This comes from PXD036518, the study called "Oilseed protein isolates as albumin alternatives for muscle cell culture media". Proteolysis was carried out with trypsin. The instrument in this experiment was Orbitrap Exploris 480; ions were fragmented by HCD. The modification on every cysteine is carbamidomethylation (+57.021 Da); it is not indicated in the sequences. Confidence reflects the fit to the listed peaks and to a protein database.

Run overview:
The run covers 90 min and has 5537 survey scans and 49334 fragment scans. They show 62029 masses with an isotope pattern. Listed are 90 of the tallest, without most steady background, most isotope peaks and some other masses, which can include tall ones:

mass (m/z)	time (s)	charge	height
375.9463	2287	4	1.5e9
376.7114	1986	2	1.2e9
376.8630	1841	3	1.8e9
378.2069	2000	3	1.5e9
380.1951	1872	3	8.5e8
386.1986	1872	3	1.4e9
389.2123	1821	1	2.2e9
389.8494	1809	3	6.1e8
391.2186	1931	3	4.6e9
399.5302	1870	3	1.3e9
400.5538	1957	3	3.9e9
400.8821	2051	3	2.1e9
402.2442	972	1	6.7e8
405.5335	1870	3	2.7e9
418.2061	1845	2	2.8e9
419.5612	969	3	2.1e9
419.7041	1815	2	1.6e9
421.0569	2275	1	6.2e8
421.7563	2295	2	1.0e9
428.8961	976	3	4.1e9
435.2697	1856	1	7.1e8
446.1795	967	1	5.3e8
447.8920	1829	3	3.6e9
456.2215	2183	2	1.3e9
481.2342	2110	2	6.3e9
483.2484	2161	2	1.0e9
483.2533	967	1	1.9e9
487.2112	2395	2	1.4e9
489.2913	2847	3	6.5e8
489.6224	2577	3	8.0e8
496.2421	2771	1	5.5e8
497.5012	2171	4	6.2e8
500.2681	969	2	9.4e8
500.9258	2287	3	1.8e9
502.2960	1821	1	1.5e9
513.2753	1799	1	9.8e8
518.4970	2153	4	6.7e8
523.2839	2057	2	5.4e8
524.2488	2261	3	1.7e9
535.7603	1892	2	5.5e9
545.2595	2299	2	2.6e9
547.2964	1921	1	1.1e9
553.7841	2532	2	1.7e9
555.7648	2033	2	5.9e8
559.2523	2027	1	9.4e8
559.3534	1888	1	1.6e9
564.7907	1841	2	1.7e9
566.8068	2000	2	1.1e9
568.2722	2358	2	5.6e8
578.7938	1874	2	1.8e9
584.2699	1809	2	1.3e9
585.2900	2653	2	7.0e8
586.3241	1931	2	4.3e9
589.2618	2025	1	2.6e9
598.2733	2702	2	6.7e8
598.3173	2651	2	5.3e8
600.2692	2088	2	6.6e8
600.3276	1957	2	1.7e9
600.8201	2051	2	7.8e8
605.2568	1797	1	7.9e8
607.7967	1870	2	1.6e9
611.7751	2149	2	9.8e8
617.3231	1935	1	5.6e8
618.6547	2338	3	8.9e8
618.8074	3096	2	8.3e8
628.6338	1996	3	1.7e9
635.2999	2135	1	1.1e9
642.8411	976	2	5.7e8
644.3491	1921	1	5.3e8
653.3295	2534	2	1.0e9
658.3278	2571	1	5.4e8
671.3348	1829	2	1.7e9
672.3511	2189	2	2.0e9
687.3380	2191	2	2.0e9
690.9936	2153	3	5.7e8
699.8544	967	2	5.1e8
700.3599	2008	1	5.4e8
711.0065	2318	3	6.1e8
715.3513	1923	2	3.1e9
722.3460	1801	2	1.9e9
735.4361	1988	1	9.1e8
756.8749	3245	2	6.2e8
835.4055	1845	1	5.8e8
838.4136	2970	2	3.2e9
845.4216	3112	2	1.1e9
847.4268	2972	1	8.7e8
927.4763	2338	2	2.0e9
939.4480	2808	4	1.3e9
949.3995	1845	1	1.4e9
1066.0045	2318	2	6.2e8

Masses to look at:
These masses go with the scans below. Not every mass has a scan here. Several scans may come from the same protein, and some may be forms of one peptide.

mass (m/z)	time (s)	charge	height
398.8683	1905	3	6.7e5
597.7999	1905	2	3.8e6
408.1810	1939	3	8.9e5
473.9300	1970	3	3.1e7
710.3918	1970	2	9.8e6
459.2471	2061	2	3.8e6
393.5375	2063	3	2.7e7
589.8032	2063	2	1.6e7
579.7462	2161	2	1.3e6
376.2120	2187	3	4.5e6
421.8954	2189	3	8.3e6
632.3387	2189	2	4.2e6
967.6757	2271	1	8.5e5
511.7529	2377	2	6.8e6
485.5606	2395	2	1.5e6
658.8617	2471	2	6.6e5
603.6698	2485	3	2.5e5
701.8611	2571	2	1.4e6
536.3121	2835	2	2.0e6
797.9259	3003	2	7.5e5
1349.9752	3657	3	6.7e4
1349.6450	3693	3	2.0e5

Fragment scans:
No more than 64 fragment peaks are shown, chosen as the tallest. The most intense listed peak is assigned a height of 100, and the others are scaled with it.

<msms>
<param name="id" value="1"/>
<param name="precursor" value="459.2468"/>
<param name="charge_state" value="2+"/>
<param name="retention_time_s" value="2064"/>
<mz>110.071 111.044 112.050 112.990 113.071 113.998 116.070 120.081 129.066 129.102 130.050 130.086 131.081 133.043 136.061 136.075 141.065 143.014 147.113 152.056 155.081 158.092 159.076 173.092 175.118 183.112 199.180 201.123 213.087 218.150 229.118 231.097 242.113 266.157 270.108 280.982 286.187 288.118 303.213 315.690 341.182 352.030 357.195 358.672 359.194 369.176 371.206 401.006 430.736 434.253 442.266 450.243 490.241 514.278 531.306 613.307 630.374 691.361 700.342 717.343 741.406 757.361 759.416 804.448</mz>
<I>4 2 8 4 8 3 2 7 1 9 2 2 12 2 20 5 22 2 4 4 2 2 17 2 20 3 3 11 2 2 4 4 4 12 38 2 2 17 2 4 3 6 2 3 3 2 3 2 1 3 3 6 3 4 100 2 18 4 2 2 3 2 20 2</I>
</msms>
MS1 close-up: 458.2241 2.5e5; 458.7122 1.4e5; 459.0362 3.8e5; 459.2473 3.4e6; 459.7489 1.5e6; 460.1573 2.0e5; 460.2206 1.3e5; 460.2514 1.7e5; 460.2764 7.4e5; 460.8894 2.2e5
Peak assignments: 131.081 [a2] | 141.065 [b2-H2O] | 158.092 [y1-NH3] | 159.076 [b2] | 175.118 [y1] | 201.123 [int EV-CO] | 213.087 [int TE-H2O] | 229.118 [int EV] | 231.097 [int TE] | 266.157 [y4²⁺] | 270.108 [b3-H2O] | 286.187 [y2-NH3] | 288.118 [b3] | 303.213 [y2] | 315.690 [y5²⁺] | 357.195 [int PMK] | 369.176 [b4-H2O] | 371.206 [y6-H2O²⁺] | 430.736 [y7²⁺] | 434.253 [y3] | 450.243 [parent-H2O²⁺] | 514.278 [y4-NH3] | 531.306 [y4] | 630.374 [y5] | 741.406 [y6-H2O] | 759.416 [y6]
Call: GTEVPMKR
Estimated probability: 0.99
Also possible: n/a
From: hypothetical protein (DARMORV10_C01P34590.1, A0A816RKC7)

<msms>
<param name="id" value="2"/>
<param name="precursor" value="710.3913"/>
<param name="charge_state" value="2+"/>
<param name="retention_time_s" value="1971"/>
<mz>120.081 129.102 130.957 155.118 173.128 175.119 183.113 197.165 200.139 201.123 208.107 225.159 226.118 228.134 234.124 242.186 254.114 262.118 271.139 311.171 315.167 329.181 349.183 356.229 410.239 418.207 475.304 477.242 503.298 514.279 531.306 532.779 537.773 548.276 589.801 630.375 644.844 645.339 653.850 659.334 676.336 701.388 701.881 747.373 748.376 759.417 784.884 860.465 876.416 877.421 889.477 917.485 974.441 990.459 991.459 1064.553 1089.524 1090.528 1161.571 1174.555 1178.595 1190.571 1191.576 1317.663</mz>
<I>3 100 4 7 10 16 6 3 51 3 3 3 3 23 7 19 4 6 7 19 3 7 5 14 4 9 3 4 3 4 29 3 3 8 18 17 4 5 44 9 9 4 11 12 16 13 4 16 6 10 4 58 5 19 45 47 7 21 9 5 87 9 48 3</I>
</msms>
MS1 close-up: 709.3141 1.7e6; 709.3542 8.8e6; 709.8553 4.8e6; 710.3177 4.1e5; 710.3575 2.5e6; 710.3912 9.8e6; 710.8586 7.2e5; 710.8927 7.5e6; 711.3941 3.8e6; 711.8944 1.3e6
Compared with scan 1, this peptide measures about 502.29 Da heavier. The peaks in common include that scan's y1, y4, y5 and y6.
Peak assignments: 120.081 [immonium F] | 175.119 [y1] | 225.159 [b2-NH3] | 234.124 [int NF-CO] | 242.186 [b2] | 262.118 [int NF] | 356.229 [b3] | 475.304 [a4] | 503.298 [b4] | 514.279 [y4-NH3] | 531.306 [y4] | 532.779 [y9²⁺] | 589.801 [y10²⁺] | 630.375 [y5] | 644.844 [y11-H2O²⁺] | 645.339 [y11-NH3²⁺] | 653.850 [y11²⁺] | 701.388 [parent-H2O²⁺] | 701.881 [parent-NH3²⁺] | 759.417 [y6] | 860.465 [y7] | 889.477 [b8] | 917.485 [y8] | 1064.553 [y9] | 1161.571 [y10-NH3] | 1178.595 [y10]
Call: IKNFGTEVPMKR
Estimated probability: 0.99
Also possible: n/a
From: hypothetical protein (DARMORV10_C01P34590.1, A0A816RKC7)

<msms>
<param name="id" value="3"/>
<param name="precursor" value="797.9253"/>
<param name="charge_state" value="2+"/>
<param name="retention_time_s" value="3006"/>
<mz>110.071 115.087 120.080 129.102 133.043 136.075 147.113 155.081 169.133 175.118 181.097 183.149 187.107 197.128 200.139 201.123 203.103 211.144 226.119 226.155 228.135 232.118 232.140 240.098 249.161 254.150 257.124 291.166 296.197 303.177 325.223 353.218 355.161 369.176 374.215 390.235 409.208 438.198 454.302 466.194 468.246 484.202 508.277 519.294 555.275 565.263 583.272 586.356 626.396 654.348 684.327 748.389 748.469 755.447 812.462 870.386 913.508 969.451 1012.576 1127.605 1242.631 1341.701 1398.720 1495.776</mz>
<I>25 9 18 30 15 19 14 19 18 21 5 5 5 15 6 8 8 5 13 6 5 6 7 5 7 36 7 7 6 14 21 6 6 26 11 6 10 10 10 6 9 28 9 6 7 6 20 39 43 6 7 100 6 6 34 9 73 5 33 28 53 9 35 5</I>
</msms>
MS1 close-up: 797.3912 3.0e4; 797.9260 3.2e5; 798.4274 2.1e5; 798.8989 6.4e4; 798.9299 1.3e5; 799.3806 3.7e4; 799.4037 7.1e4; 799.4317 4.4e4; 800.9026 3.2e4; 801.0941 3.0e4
Peak assignments: 155.081 [int PG] | 169.133 [a2] | 175.118 [y1] | 183.149 [int PL-CO] | 197.128 [b2] | 201.123 [int VT] | 211.144 [int PL] | 226.155 [a3] | 254.150 [b3] | 303.177 [y2] | 325.223 [a4] | 353.218 [b4] | 369.176 [int PGVD] | 468.246 [b5] | 484.202 [int PGVDD] | 555.275 [a6] | 565.263 [b6-H2O] | 583.272 [b6] | 626.396 [y5] | 748.389 [y14²⁺] | 755.447 [y6] | 812.462 [y7] | 913.508 [y8] | 969.451 [b10] | 1012.576 [y9] | 1127.605 [y10] | 1242.631 [y11] | 1341.701 [y12] | 1398.720 [y13] | 1495.776 [y14]
Call: VPGVDDVTGEPLIQR
Estimated probability: 0.99
Also possible: n/a
From: adenylate kinase (BnaC03g27800D, A0A078H663)

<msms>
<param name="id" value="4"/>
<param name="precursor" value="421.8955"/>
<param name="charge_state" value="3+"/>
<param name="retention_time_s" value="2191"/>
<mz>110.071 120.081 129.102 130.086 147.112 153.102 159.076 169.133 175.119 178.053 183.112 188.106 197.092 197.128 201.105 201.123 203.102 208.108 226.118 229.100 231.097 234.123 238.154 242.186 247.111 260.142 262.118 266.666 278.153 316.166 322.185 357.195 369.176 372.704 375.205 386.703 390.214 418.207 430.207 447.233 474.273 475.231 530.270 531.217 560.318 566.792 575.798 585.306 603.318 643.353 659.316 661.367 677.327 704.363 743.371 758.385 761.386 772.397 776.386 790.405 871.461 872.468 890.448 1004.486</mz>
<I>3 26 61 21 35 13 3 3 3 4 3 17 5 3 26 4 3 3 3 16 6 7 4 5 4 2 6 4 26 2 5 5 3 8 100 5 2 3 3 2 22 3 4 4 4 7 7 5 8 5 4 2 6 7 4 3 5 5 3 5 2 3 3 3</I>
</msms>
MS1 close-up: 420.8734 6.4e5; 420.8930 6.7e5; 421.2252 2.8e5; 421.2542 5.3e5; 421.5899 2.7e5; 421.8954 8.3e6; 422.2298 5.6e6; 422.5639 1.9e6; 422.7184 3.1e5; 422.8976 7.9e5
Relative to scan 2, this peptide measures about 156.10 Da lighter. Shared peaks include scan 2's b2. Shifted by that mass: that scan's y4 to 375.205 (y3 here), y5 to 474.273 (y4 here), y6 to 603.318 (y5 here), y7 to 704.363 (y6 here), y8 to 761.386 (y7 here).
Peak assignments: 120.081 [immonium F] | 129.102 [y1-H2O] | 130.086 [y1-NH3] | 147.112 [y1] | 159.076 [int GT] | 169.133 [int VP-CO] | 188.106 [y3²⁺] | 197.128 [int VP] | 201.105 [int PM-CO] | 203.102 [int TE-CO] | 229.100 [int PM] | 231.097 [int TE] | 234.123 [int NF-CO] | 242.186 [b2] | 260.142 [y2-H2O] | 262.118 [int NF] | 278.153 [y2] | 322.185 [b6-H2O²⁺] | 357.195 [y3-H2O] | 375.205 [y3] | 386.703 [b7-H2O²⁺] | 390.214 [int KNF] | 447.233 [int KNFG] | 474.273 [y4] | 560.318 [b5] | 566.792 [y10-H2O²⁺] | 575.798 [y10²⁺] | 585.306 [y5-H2O] | 603.318 [y5] | 643.353 [b6-H2O] | 661.367 [b6] | 704.363 [y6] | 743.371 [y7-H2O] | 761.386 [y7] | 772.397 [b7-H2O] | 790.405 [b7] | 871.461 [b8-H2O] | 872.468 [b8-H2O M+1] | 890.448 [y8-H2O] | 1004.486 [y9-H2O]
Call: IKNFGTEVPMK
Estimated probability: 0.99
Also possible: n/a
From: hypothetical protein (DARMORV10_C01P34590.1, A0A816RKC7)

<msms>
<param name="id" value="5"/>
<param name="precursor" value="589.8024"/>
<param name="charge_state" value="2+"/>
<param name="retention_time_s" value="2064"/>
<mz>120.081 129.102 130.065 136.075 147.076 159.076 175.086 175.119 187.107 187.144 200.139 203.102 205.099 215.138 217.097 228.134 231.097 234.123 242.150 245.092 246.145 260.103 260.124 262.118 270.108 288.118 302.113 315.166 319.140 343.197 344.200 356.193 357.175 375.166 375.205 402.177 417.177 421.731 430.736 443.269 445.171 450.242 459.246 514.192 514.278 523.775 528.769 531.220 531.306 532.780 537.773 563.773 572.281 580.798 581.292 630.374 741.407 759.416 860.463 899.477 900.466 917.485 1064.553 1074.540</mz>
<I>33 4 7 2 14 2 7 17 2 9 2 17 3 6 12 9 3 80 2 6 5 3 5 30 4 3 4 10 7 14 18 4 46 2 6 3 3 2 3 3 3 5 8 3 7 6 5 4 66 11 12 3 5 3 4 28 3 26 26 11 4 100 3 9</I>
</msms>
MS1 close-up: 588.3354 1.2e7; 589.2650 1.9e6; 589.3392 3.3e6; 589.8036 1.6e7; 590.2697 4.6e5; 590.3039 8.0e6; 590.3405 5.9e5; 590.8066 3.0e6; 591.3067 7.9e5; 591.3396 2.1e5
Compared with scan 2, this peptide measures about 241.18 Da lighter. The peaks in common include scan 2's y1, y4, y5, y6, y7, y8, y9 and y9²⁺. Moved by the same mass: scan 2's b4 to 262.118 (b2 here).
Peak assignments: 120.081 [immonium F] | 159.076 [int GT] | 175.119 [y1] | 203.102 [int TE-CO] | 231.097 [int TE] | 234.123 [a2] | 245.092 [b2-NH3] | 262.118 [b2] | 270.108 [int GTE-H2O] | 288.118 [int GTE] | 302.113 [b3-NH3] | 319.140 [b3] | 402.177 [b4-H2O] | 421.731 [y7-H2O²⁺] | 430.736 [y7²⁺] | 450.242 [y8-H2O²⁺] | 459.246 [y8²⁺] | 514.278 [y4-NH3] | 523.775 [y9-H2O²⁺] | 531.220 [b5-H2O] | 531.306 [y4] | 532.780 [y9²⁺] | 580.798 [parent-H2O²⁺] | 581.292 [parent-NH3²⁺] | 630.374 [y5] | 741.407 [y6-H2O] | 759.416 [y6] | 860.463 [y7] | 899.477 [y8-H2O] | 900.466 [y8-NH3] | 917.485 [y8] | 1064.553 [y9]
Call: NFGTEVPMKR
Estimated probability: 0.99
Also possible: n/a
From: hypothetical protein (DARMORV10_C01P34590.1, A0A816RKC7)

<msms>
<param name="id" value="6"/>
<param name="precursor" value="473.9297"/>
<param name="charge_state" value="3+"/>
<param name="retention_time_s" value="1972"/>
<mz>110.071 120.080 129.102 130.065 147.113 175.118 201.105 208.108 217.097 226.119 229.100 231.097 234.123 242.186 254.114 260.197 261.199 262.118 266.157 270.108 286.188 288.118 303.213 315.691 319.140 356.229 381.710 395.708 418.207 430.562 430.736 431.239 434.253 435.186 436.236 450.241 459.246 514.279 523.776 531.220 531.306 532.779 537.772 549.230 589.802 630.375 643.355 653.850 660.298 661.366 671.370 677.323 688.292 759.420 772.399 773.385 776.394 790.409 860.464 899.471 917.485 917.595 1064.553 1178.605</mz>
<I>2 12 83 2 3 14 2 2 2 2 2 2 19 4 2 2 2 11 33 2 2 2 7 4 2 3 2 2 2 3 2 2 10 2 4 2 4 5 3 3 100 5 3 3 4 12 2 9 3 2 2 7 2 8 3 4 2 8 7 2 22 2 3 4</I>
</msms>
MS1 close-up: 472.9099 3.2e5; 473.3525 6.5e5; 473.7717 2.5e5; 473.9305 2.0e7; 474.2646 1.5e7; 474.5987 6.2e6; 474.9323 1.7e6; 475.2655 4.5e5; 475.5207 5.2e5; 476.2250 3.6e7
Same neutral mass as scan 2, at another charge and at about the same time. Recurring here: scan 2's y6, y7, y8, y9, y9²⁺, y10, y10²⁺ and y11²⁺.
Peak assignments: 120.080 [immonium F] | 175.118 [y1] | 201.105 [int PM-CO] | 229.100 [int PM] | 231.097 [int TE] | 234.123 [int NF-CO] | 242.186 [b2] | 262.118 [int NF] | 266.157 [y4²⁺] | 270.108 [int GTE-H2O] | 286.188 [y2-NH3] | 288.118 [int GTE] | 303.213 [y2] | 315.691 [y5²⁺] | 319.140 [int NFG] | 356.229 [b3] | 395.708 [b7²⁺] | 430.736 [y7²⁺] | 434.253 [y3] | 435.186 [int FGTE] | 436.236 [b8-H2O²⁺] | 450.241 [y8-H2O²⁺] | 459.246 [y8²⁺] | 514.279 [y4-NH3] | 523.776 [y9-H2O²⁺] | 531.306 [y4] | 532.779 [y9²⁺] | 589.802 [y10²⁺] | 630.375 [y5] | 643.355 [b6-H2O] | 653.850 [y11²⁺] | 661.366 [b6] | 759.420 [y6] | 772.399 [b7-H2O] | 773.385 [b7-NH3] | 790.409 [b7] | 860.464 [y7] | 899.471 [y8-H2O] | 917.485 [y8] | 1064.553 [y9] | 1178.605 [y10]
Call: IKNFGTEVPMKR
Estimated probability: 0.99
Also possible: n/a
From: hypothetical protein (DARMORV10_C01P34590.1, A0A816RKC7)

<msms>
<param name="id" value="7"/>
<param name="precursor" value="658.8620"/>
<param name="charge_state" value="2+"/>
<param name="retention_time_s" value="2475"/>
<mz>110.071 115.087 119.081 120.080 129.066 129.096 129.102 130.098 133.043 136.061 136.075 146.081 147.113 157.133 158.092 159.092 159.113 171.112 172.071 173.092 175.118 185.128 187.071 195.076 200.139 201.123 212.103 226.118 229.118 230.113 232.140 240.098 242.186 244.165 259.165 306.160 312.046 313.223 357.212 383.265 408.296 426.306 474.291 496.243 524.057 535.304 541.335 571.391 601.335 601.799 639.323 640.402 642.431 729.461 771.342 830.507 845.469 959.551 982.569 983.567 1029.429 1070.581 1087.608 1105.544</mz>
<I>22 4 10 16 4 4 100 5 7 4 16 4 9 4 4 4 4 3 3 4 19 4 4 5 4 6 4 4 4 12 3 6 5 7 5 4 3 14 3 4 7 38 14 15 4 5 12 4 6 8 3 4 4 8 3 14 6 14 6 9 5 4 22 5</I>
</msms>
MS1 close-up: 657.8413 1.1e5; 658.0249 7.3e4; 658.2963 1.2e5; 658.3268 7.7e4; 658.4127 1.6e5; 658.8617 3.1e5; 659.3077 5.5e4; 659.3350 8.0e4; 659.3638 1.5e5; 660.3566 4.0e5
Peak assignments: 158.092 [y1-NH3] | 175.118 [y1] | 212.103 [b2-H2O] | 230.113 [b2] | 535.304 [y10-H2O²⁺] | 571.391 [y5] | 642.431 [y6] | 729.461 [y7] | 830.507 [y8] | 959.551 [y9] | 1070.581 [y10-NH3] | 1087.608 [y10]
Call: TQQETSAALVLR
Estimated probability: 0.99
Also possible: n/a
From: hypothetical protein (DARMORV10_C05P56020.1, A0A816LB71)

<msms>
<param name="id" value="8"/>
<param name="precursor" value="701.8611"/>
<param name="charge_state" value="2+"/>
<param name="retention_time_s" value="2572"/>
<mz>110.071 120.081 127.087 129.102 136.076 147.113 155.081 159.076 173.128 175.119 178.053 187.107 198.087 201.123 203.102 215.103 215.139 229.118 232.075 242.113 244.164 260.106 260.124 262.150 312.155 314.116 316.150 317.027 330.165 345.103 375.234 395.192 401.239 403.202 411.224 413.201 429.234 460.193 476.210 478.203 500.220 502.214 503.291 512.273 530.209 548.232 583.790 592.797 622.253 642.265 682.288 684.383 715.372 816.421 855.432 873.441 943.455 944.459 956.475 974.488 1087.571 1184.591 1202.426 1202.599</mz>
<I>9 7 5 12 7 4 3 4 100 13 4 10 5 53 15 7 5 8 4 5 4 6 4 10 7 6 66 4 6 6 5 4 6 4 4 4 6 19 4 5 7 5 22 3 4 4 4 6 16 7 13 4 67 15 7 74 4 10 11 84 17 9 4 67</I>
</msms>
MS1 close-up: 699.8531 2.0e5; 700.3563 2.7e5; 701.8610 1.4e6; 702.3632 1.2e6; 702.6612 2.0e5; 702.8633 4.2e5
Peak assignments: 159.076 [int TG] | 173.128 [a2] | 175.119 [y1] | 187.107 [int VD-CO] | 201.123 [b2] | 215.103 [int VD] | 215.139 [int LT] | 229.118 [int DL] | 242.113 [int TGT-H2O] | 260.124 [int TGT] | 262.150 [y2] | 312.155 [int DLT-H2O] | 316.150 [b3] | 330.165 [int DLT] | 375.234 [y3] | 401.239 [a4] | 411.224 [b4-H2O] | 429.234 [b4] | 503.291 [y4] | 512.273 [b5-H2O] | 592.797 [y11-H2O²⁺] | 715.372 [y6] | 816.421 [y7] | 855.432 [y8-H2O] | 873.441 [y8] | 956.475 [y9-H2O] | 974.488 [y9] | 1087.571 [y10] | 1184.591 [y11-H2O] | 1202.599 [y11]
Call: TVDLTGTPDQISR
Estimated probability: 0.99
Also possible: n/a
From: BnaA09g40730D protein (BnaA09g40730D, A0A078FET8)

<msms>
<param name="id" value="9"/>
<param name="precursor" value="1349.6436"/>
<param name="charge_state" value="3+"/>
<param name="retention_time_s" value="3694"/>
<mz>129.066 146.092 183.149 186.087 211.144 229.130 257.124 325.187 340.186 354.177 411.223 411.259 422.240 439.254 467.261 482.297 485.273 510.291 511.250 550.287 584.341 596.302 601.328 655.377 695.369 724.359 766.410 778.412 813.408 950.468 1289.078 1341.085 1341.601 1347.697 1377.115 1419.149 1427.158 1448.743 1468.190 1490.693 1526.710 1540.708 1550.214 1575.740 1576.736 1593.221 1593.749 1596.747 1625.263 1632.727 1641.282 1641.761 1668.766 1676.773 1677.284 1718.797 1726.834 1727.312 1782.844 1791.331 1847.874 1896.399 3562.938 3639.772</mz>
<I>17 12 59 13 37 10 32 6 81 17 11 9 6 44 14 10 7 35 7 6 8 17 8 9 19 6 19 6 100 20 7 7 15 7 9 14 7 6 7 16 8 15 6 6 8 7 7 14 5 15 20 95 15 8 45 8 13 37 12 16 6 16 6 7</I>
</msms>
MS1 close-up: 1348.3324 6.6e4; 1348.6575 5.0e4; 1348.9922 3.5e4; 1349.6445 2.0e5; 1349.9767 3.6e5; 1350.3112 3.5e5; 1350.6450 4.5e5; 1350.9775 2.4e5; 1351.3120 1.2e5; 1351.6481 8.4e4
Peak assignments: 129.066 [b2] | 186.087 [y2-H2O] | 229.130 [a3] | 257.124 [b3] | 340.186 [int PIE] | 354.177 [b4] | 439.254 [int PIEV] | 467.261 [b5] | 510.291 [int PIEVA] | 511.250 [int PN(+0.98)GGAI] | 596.302 [b6] | 601.328 [y7] | 695.369 [b7] | 766.410 [b8] | 813.408 [y9] | 950.468 [y10] | 1341.601 [b24-H2O²⁺] | 1347.697 [y14] | 1448.743 [y15] | 1540.708 [b28-NH3²⁺] | 1676.773 [y31²⁺]
Call: AGQPIEVAPSYVFLACNHCSSYFTGQVLHPN(+0.98)GGAIVNA
Estimated probability: 0.85
Also possible: n/a
From: 3-oxoacyl-[acyl-carrier-protein] reductase (HID58_042886, A0ABQ8BGB3)

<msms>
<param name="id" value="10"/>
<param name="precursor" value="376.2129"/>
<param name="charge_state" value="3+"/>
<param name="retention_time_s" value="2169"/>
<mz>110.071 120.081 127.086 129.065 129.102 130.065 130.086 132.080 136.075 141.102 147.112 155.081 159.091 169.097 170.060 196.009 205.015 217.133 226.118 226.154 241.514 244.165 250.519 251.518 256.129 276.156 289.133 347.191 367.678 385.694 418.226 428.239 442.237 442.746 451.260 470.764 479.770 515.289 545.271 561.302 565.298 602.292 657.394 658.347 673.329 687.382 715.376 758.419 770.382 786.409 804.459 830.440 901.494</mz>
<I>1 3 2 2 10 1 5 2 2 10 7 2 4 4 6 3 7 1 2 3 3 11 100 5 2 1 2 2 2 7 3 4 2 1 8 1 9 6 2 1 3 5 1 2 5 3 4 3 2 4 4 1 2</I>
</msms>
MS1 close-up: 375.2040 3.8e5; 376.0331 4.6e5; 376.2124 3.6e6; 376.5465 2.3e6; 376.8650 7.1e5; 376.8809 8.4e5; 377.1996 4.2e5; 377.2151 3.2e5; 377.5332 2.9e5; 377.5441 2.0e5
Peak assignments: 129.102 [y1-H2O] | 130.086 [y1-NH3] | 147.112 [y1] | 226.154 [y2-H2O] | 244.165 [y2] | 758.419 [y6] | 770.382 [b7]
Call: IPASICQLPK
Estimated probability: 0.60
Also possible: n/a
From: Cell wall hydroxyproline-rich glycoprotein (HID58_011725, A0ABQ8DZH6), if the peptide is right

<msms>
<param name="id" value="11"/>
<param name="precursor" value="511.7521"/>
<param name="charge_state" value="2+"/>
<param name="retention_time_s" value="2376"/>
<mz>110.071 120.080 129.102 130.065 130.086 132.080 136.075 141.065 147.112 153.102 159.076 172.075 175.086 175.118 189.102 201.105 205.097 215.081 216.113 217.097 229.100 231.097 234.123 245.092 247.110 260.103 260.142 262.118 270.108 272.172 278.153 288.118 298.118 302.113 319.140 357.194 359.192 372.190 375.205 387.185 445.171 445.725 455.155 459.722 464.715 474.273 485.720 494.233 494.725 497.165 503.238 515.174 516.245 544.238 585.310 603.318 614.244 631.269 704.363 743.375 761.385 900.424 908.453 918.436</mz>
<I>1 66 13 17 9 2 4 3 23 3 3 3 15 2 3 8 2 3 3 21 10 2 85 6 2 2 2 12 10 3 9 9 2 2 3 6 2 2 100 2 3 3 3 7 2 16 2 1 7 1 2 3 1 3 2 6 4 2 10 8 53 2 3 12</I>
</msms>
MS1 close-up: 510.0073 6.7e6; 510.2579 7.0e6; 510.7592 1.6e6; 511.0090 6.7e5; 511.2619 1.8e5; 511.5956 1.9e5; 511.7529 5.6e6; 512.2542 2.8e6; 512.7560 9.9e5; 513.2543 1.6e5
Relative to scan 5, this peptide measures about 156.10 Da lighter. The peaks in common include that scan's b2 and b3. Shifted by that mass: that scan's y4 to 375.205 (y3 here), y5 to 474.273 (y4 here), y6 to 603.318 (y5 here), y7 to 704.363 (y6 here), y8 to 761.385 (y7 here).
Peak assignments: 120.080 [immonium F] | 129.102 [y1-H2O] | 130.086 [y1-NH3] | 141.065 [int GT-H2O] | 147.112 [y1] | 159.076 [int GT] | 201.105 [int PM-CO] | 205.097 [int FG] | 229.100 [int PM] | 231.097 [int TE] | 234.123 [a2] | 245.092 [b2-NH3] | 260.142 [y2-H2O] | 262.118 [b2] | 270.108 [int GTE-H2O] | 278.153 [y2] | 288.118 [int GTE] | 302.113 [b3-NH3] | 319.140 [b3] | 357.194 [y3-H2O] | 372.190 [y7-H2O²⁺] | 375.205 [y3] | 387.185 [int GTEV] | 445.725 [y8-H2O²⁺] | 474.273 [y4] | 503.238 [parent-NH3²⁺] | 585.310 [y5-H2O] | 603.318 [y5] | 631.269 [b6-NH3] | 704.363 [y6] | 743.375 [y7-H2O] | 761.385 [y7] | 908.453 [y8]
Call: NFGTEVPMK
Estimated probability: 0.99
Also possible: n/a
From: hypothetical protein (DARMORV10_C01P34590.1, A0A816RKC7)

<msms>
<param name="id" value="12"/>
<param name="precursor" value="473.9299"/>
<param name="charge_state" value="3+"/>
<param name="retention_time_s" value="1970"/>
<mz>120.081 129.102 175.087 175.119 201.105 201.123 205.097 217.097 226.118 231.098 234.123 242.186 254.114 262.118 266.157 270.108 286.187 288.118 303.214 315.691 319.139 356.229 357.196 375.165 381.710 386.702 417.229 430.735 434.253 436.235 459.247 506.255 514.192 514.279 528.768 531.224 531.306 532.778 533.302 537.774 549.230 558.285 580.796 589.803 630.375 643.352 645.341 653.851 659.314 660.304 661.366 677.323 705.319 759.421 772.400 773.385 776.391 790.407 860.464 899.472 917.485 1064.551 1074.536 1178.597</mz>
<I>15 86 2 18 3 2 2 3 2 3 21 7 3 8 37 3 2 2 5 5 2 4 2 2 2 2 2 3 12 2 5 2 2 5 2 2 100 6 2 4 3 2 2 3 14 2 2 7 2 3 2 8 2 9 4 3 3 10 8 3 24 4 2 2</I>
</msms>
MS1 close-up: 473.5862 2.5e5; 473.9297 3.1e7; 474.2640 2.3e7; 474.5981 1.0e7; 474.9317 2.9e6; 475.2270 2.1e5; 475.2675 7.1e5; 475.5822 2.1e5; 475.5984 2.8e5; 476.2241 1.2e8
The same neutral mass as scan 2, at another charge and at about the same time. Recurring here: scan 2's y6, y7, y8, y9, y9²⁺, y10, y10²⁺ and y11²⁺.
Peak assignments: 120.081 [immonium F] | 175.119 [y1] | 205.097 [int FG] | 231.098 [int TE] | 234.123 [int NF-CO] | 242.186 [b2] | 262.118 [int NF] | 266.157 [y4²⁺] | 270.108 [int GTE-H2O] | 286.187 [y2-NH3] | 288.118 [int GTE] | 303.214 [y2] | 315.691 [y5²⁺] | 319.139 [int NFG] | 356.229 [b3] | 357.196 [int PMK] | 386.702 [b7-H2O²⁺] | 417.229 [y3-NH3] | 430.735 [y7²⁺] | 434.253 [y3] | 436.235 [b8-H2O²⁺] | 459.247 [y8²⁺] | 514.279 [y4-NH3] | 531.306 [y4] | 532.778 [y9²⁺] | 580.796 [y10-H2O²⁺] | 589.803 [y10²⁺] | 630.375 [y5] | 643.352 [b6-H2O] | 645.341 [y11-NH3²⁺] | 653.851 [y11²⁺] | 661.366 [b6] | 759.421 [y6] | 772.400 [b7-H2O] | 773.385 [b7-NH3] | 790.407 [b7] | 860.464 [y7] | 899.472 [y8-H2O] | 917.485 [y8] | 1064.551 [y9] | 1178.597 [y10]
Call: IKNFGTEVPMKR
Estimated probability: 0.99
Also possible: n/a
From: hypothetical protein (DARMORV10_C01P34590.1, A0A816RKC7)

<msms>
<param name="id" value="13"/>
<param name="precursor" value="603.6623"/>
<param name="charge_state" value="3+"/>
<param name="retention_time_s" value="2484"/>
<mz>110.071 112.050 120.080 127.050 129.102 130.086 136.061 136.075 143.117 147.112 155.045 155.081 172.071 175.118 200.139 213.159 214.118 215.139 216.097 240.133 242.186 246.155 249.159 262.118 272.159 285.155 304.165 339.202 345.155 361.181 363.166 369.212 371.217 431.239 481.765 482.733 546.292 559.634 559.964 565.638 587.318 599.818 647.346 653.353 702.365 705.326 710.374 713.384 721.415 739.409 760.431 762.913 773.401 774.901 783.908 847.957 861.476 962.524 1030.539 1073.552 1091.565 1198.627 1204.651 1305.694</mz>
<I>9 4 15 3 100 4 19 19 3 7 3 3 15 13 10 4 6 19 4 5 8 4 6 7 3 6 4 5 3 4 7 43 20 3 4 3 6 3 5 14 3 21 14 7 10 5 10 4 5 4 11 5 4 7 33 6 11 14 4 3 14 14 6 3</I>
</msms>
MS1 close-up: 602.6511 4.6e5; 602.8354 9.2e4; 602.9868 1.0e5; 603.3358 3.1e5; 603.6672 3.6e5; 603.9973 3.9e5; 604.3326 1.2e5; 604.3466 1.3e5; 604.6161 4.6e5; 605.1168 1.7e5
Peak assignments: 129.102 [y1-H2O] | 130.086 [y1-NH3] | 147.112 [y1] | 155.045 [b2-NH3] | 172.071 [b2] | 285.155 [b3] | 599.818 [y11²⁺] | 702.365 [y6] | 713.384 [y13²⁺] | 762.913 [y14²⁺] | 773.401 [y7] | 1030.539 [y9] | 1198.627 [y11]
Call: GNLVNIPAEKAPEEVTK
Estimated probability: 0.99
Also possible: n/a
From: adenylate kinase (BnaC03g27800D, A0A078H663)

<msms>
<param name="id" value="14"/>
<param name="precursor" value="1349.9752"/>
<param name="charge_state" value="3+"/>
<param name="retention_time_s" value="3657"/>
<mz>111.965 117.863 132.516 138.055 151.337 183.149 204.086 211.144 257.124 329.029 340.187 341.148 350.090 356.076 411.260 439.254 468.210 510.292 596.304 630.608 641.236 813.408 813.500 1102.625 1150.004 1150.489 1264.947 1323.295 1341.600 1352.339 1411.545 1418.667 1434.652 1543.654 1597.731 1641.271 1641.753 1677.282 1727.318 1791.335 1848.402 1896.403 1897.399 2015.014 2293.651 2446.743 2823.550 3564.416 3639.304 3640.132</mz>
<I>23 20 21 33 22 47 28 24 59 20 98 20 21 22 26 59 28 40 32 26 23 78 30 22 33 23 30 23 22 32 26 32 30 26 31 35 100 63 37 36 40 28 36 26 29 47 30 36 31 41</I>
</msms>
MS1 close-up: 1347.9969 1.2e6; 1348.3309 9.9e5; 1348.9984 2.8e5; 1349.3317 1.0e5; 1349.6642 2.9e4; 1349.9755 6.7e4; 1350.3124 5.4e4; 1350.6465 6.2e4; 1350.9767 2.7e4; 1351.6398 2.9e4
Peak assignments: 257.124 [b3] | 340.187 [int PIE] | 439.254 [int PIEV] | 510.292 [int PIEVA] | 596.304 [b6] | 813.408 [y9] | 1418.667 [y26²⁺] | 1434.652 [b26-H2O²⁺] | 1641.753 [y30²⁺] | 1677.282 [y31²⁺] | 1791.335 [y33²⁺] | 1896.403 [y35²⁺]
Call: AGQPIEVAPSYVFLACN(+0.98)HCSSYFTGQVLHPN(+0.98)GGAIVNA
Estimated probability: 0.25
Also possible: AGQPIEVAPSYVFLACNHCSSYFTGQ(+0.98)VLHPN(+0.98)GGAIVNA (prob. 0.10); AGQPIEVAPSYVFLACN(+0.98)HCSSYFTGQVLHPNGGAIVN(+0.98)A (prob. 0.10)
From: 3-oxoacyl-[acyl-carrier-protein] reductase (HID58_042886, A0ABQ8BGB3), if the peptide is right

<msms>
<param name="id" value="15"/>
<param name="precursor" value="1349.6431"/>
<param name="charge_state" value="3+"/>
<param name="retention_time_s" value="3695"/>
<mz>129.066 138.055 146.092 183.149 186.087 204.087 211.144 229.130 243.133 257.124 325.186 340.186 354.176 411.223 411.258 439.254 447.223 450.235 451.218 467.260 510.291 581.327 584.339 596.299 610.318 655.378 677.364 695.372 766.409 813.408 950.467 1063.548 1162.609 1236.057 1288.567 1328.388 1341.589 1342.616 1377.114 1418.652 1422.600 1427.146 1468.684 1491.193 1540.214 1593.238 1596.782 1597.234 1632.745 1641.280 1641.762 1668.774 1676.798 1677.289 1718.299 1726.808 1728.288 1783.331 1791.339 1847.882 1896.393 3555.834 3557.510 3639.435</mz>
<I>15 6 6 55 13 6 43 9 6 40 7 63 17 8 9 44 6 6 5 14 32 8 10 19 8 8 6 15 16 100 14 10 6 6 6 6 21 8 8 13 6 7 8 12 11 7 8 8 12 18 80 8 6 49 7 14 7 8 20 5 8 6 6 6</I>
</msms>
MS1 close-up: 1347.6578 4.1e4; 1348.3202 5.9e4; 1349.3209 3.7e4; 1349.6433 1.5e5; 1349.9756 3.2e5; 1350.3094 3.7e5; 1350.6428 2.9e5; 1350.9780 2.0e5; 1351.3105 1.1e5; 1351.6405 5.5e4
Same precursor as scan 9 and at about the same time. Shared peaks include scan 9's b3, b4, b5, b6, b7, b8, y9 and y10.
Peak assignments: 129.066 [b2] | 186.087 [y2-H2O] | 229.130 [a3] | 257.124 [b3] | 340.186 [int PIE] | 354.176 [b4] | 439.254 [int PIEV] | 447.223 [int PSYV] | 450.235 [b5-NH3] | 467.260 [b5] | 510.291 [int PIEVA] | 596.299 [b6] | 677.364 [b7-H2O] | 695.372 [b7] | 766.409 [b8] | 813.408 [y9] | 950.467 [y10] | 1063.548 [y11] | 1162.609 [y12] | 1540.214 [b28-H2O²⁺] | 1632.745 [y30-NH3²⁺]
Call: AGQPIEVAPSYVFLACNHCSSYFTGQVLHPN(+0.98)GGAIVNA
Estimated probability: 0.85
Also possible: n/a
From: 3-oxoacyl-[acyl-carrier-protein] reductase (HID58_042886, A0ABQ8BGB3)

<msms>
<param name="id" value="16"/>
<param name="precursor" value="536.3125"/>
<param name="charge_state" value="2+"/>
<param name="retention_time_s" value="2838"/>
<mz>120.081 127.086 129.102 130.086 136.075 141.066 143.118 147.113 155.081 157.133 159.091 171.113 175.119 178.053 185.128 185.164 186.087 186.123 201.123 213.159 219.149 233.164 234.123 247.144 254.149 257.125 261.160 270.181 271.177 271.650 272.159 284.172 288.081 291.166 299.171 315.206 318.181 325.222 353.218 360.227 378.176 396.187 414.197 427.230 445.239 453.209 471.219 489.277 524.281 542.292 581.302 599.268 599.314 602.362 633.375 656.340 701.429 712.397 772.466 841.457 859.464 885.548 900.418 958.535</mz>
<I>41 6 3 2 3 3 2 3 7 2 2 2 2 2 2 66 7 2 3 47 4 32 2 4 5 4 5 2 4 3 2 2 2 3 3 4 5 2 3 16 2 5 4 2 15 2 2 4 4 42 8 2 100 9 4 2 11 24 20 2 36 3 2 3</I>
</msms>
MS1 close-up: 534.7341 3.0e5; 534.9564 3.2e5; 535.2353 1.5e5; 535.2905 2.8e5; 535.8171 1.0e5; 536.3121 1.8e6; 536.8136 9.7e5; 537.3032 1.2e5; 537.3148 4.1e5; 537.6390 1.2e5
Peak assignments: 120.081 [immonium F] | 127.086 [int GP-CO] | 129.102 [y1-H2O] | 130.086 [y1-NH3] | 143.118 [int IG-CO] | 147.113 [y1] | 155.081 [int GP] | 171.113 [int IG] | 185.164 [a2] | 186.123 [y2-H2O] | 213.159 [b2] | 219.149 [int VF-CO] | 233.164 [int FI-CO] | 247.144 [int VF] | 261.160 [int FI] | 271.650 [y6²⁺] | 291.166 [y3] | 318.181 [int FIG] | 360.227 [b3] | 396.187 [int PPGSG] | 427.230 [y5-H2O] | 445.239 [y5] | 524.281 [y6-H2O] | 542.292 [y6] | 581.302 [y7-H2O] | 599.314 [y7] | 712.397 [y8] | 841.457 [y9-H2O] | 859.464 [y9] | 958.535 [y10]
Call: LVFIGPPGSGK
Estimated probability: 0.99
Also possible: n/a
From: adenylate kinase (BnaC03g27800D, A0A078H663)

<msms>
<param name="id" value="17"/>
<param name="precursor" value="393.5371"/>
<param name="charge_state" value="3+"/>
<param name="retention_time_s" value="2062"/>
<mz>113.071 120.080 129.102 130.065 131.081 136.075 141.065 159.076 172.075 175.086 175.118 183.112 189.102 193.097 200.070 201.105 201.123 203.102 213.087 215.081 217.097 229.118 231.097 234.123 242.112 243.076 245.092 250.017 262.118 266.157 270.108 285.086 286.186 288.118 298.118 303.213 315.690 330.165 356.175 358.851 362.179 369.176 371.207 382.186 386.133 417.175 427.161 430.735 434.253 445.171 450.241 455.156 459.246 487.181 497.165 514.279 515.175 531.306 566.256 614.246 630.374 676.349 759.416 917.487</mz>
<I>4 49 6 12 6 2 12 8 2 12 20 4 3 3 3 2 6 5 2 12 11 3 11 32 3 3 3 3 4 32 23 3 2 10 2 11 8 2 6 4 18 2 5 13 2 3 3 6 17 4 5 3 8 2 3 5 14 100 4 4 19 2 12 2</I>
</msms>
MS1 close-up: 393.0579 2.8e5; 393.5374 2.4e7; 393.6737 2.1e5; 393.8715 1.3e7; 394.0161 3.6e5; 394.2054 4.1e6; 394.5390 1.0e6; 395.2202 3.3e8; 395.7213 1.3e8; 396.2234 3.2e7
The same neutral mass as scan 5, at another charge and at about the same time. The peaks in common include scan 5's b2, y1, y4, y5, y6, y7²⁺, y8 and y8²⁺.
Peak assignments: 120.080 [immonium F] | 131.081 [int GT-CO] | 141.065 [int GT-H2O] | 159.076 [int GT] | 175.118 [y1] | 201.123 [int EV-CO] | 203.102 [int TE-CO] | 213.087 [int TE-H2O] | 229.118 [int EV] | 231.097 [int TE] | 234.123 [a2] | 245.092 [b2-NH3] | 262.118 [b2] | 266.157 [y4²⁺] | 270.108 [int GTE-H2O] | 286.186 [y2-NH3] | 288.118 [int GTE] | 303.213 [y2] | 315.690 [y5²⁺] | 330.165 [int TEV] | 371.207 [y6-H2O²⁺] | 430.735 [y7²⁺] | 434.253 [y3] | 450.241 [y8-H2O²⁺] | 459.246 [y8²⁺] | 514.279 [y4-NH3] | 531.306 [y4] | 630.374 [y5] | 759.416 [y6] | 917.487 [y8]
Call: NFGTEVPMKR
Estimated probability: 0.99
Also possible: n/a
From: hypothetical protein (DARMORV10_C01P34590.1, A0A816RKC7)

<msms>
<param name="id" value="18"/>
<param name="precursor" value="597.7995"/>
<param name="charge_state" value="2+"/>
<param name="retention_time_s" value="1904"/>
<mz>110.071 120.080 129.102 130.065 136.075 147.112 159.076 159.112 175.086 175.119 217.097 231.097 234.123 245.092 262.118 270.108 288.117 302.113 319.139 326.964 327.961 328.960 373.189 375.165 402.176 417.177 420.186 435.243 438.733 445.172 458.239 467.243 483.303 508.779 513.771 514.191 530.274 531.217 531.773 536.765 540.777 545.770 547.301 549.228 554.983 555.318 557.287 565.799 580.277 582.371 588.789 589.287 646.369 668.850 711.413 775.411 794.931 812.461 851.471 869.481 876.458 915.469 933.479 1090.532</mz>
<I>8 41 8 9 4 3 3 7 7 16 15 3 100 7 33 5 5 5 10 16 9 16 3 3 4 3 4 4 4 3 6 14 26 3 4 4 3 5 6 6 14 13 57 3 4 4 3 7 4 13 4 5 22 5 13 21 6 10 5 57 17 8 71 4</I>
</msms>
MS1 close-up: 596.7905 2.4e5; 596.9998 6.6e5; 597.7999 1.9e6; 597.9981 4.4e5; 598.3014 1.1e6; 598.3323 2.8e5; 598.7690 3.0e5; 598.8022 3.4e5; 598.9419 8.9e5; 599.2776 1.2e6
Relative to scan 5, the neutral mass is about 15.99 Da heavier. Shared peaks include scan 5's b2, b3 and y1. Shifted by that mass, divided by the ion's charge: that scan's y4 to 547.301, y5 to 646.369, y6 to 775.411, y7 to 876.458, y7²⁺ to 438.733.
Peak assignments: 120.080 [immonium F] | 159.076 [int GT] | 175.119 [y1] | 231.097 [int TE] | 234.123 [a2] | 245.092 [b2-NH3] | 262.118 [b2] | 270.108 [int GTE-H2O] | 288.117 [int GTE] | 302.113 [b3-NH3] | 319.139 [b3] | 373.189 [int PM(+15.99)K] | 402.176 [b4-H2O] | 420.186 [b4] | 435.243 [y8-CH4SO²⁺] | 438.733 [y7²⁺] | 458.239 [y8-H2O²⁺] | 467.243 [y8²⁺] | 483.303 [y4-CH4SO] | 508.779 [y9-CH4SO²⁺] | 530.274 [y4-NH3] | 531.217 [b5-H2O] | 531.773 [y9-H2O²⁺] | 540.777 [y9²⁺] | 547.301 [y4] | 549.228 [b5] | 565.799 [parent-CH4SO²⁺] | 582.371 [y5-CH4SO] | 588.789 [parent-H2O²⁺] | 589.287 [parent-NH3²⁺] | 646.369 [y5] | 711.413 [y6-CH4SO] | 775.411 [y6] | 812.461 [y7-CH4SO] | 869.481 [y8-CH4SO] | 876.458 [y7] | 915.469 [y8-H2O] | 933.479 [y8]
Call: NFGTEVPM(+15.99)KR
Estimated probability: 0.99
Also possible: n/a
From: hypothetical protein (DARMORV10_C01P34590.1, A0A816RKC7)

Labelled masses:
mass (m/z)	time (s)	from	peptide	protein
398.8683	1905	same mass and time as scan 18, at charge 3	NFGTEVPM(+15.99)KR	hypothetical protein (A0A816RKC7)
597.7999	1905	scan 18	NFGTEVPM(+15.99)KR	hypothetical protein (A0A816RKC7)
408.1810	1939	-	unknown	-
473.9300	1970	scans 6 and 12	IKNFGTEVPMKR	hypothetical protein (A0A816RKC7)
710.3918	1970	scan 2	IKNFGTEVPMKR	hypothetical protein (A0A816RKC7)
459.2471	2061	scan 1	GTEVPMKR	hypothetical protein (A0A816RKC7)
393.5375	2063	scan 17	NFGTEVPMKR	hypothetical protein (A0A816RKC7)
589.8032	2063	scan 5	NFGTEVPMKR	hypothetical protein (A0A816RKC7)
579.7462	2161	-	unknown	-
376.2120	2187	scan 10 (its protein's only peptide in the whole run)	IPASICQLPK (uncertain)	Cell wall hydroxyproline-rich glycoprotein (A0ABQ8DZH6), if the peptide is right (rests on one peptide)
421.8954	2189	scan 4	IKNFGTEVPMK	hypothetical protein (A0A816RKC7)
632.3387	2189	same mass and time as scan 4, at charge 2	IKNFGTEVPMK	hypothetical protein (A0A816RKC7)
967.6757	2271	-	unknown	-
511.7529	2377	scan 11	NFGTEVPMK	hypothetical protein (A0A816RKC7)
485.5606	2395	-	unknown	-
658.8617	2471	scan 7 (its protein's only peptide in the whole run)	TQQETSAALVLR	hypothetical protein (A0A816LB71) (rests on one peptide)
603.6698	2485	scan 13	GNLVNIPAEKAPEEVTK	adenylate kinase (A0A078H663)
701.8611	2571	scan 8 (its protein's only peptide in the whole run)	TVDLTGTPDQISR	BnaA09g40730D protein (A0A078FET8) (rests on one peptide)
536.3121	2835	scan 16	LVFIGPPGSGK	adenylate kinase (A0A078H663)
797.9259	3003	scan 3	VPGVDDVTGEPLIQR	adenylate kinase (A0A078H663)
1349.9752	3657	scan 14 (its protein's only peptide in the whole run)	AGQPIEVAPSYVFLACN(+0.98)HCSSYFTGQVLHPN(+0.98)GGAIVNA (only a guess)	3-oxoacyl-[acyl-carrier-protein] reductase (A0ABQ8BGB3), if the peptide is right (rests on one peptide)
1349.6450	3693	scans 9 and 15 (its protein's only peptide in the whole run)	AGQPIEVAPSYVFLACNHCSSYFTGQVLHPN(+0.98)GGAIVNA	3-oxoacyl-[acyl-carrier-protein] reductase (A0ABQ8BGB3) (rests on one peptide)

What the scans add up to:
- Scans 1, 2, 4, 5, 6, 11, 12, 17 and 18: 5 peptides of hypothetical protein (DARMORV10_C01P34590.1, A0A816RKC7). These scans cover residues 251-262 of its 298 residues.
- Scans 3, 13 and 16: 3 peptides of adenylate kinase (BnaC03g27800D, A0A078H663). These scans cover residues 34-44, 177-191 and 221-237 of its 245 residues.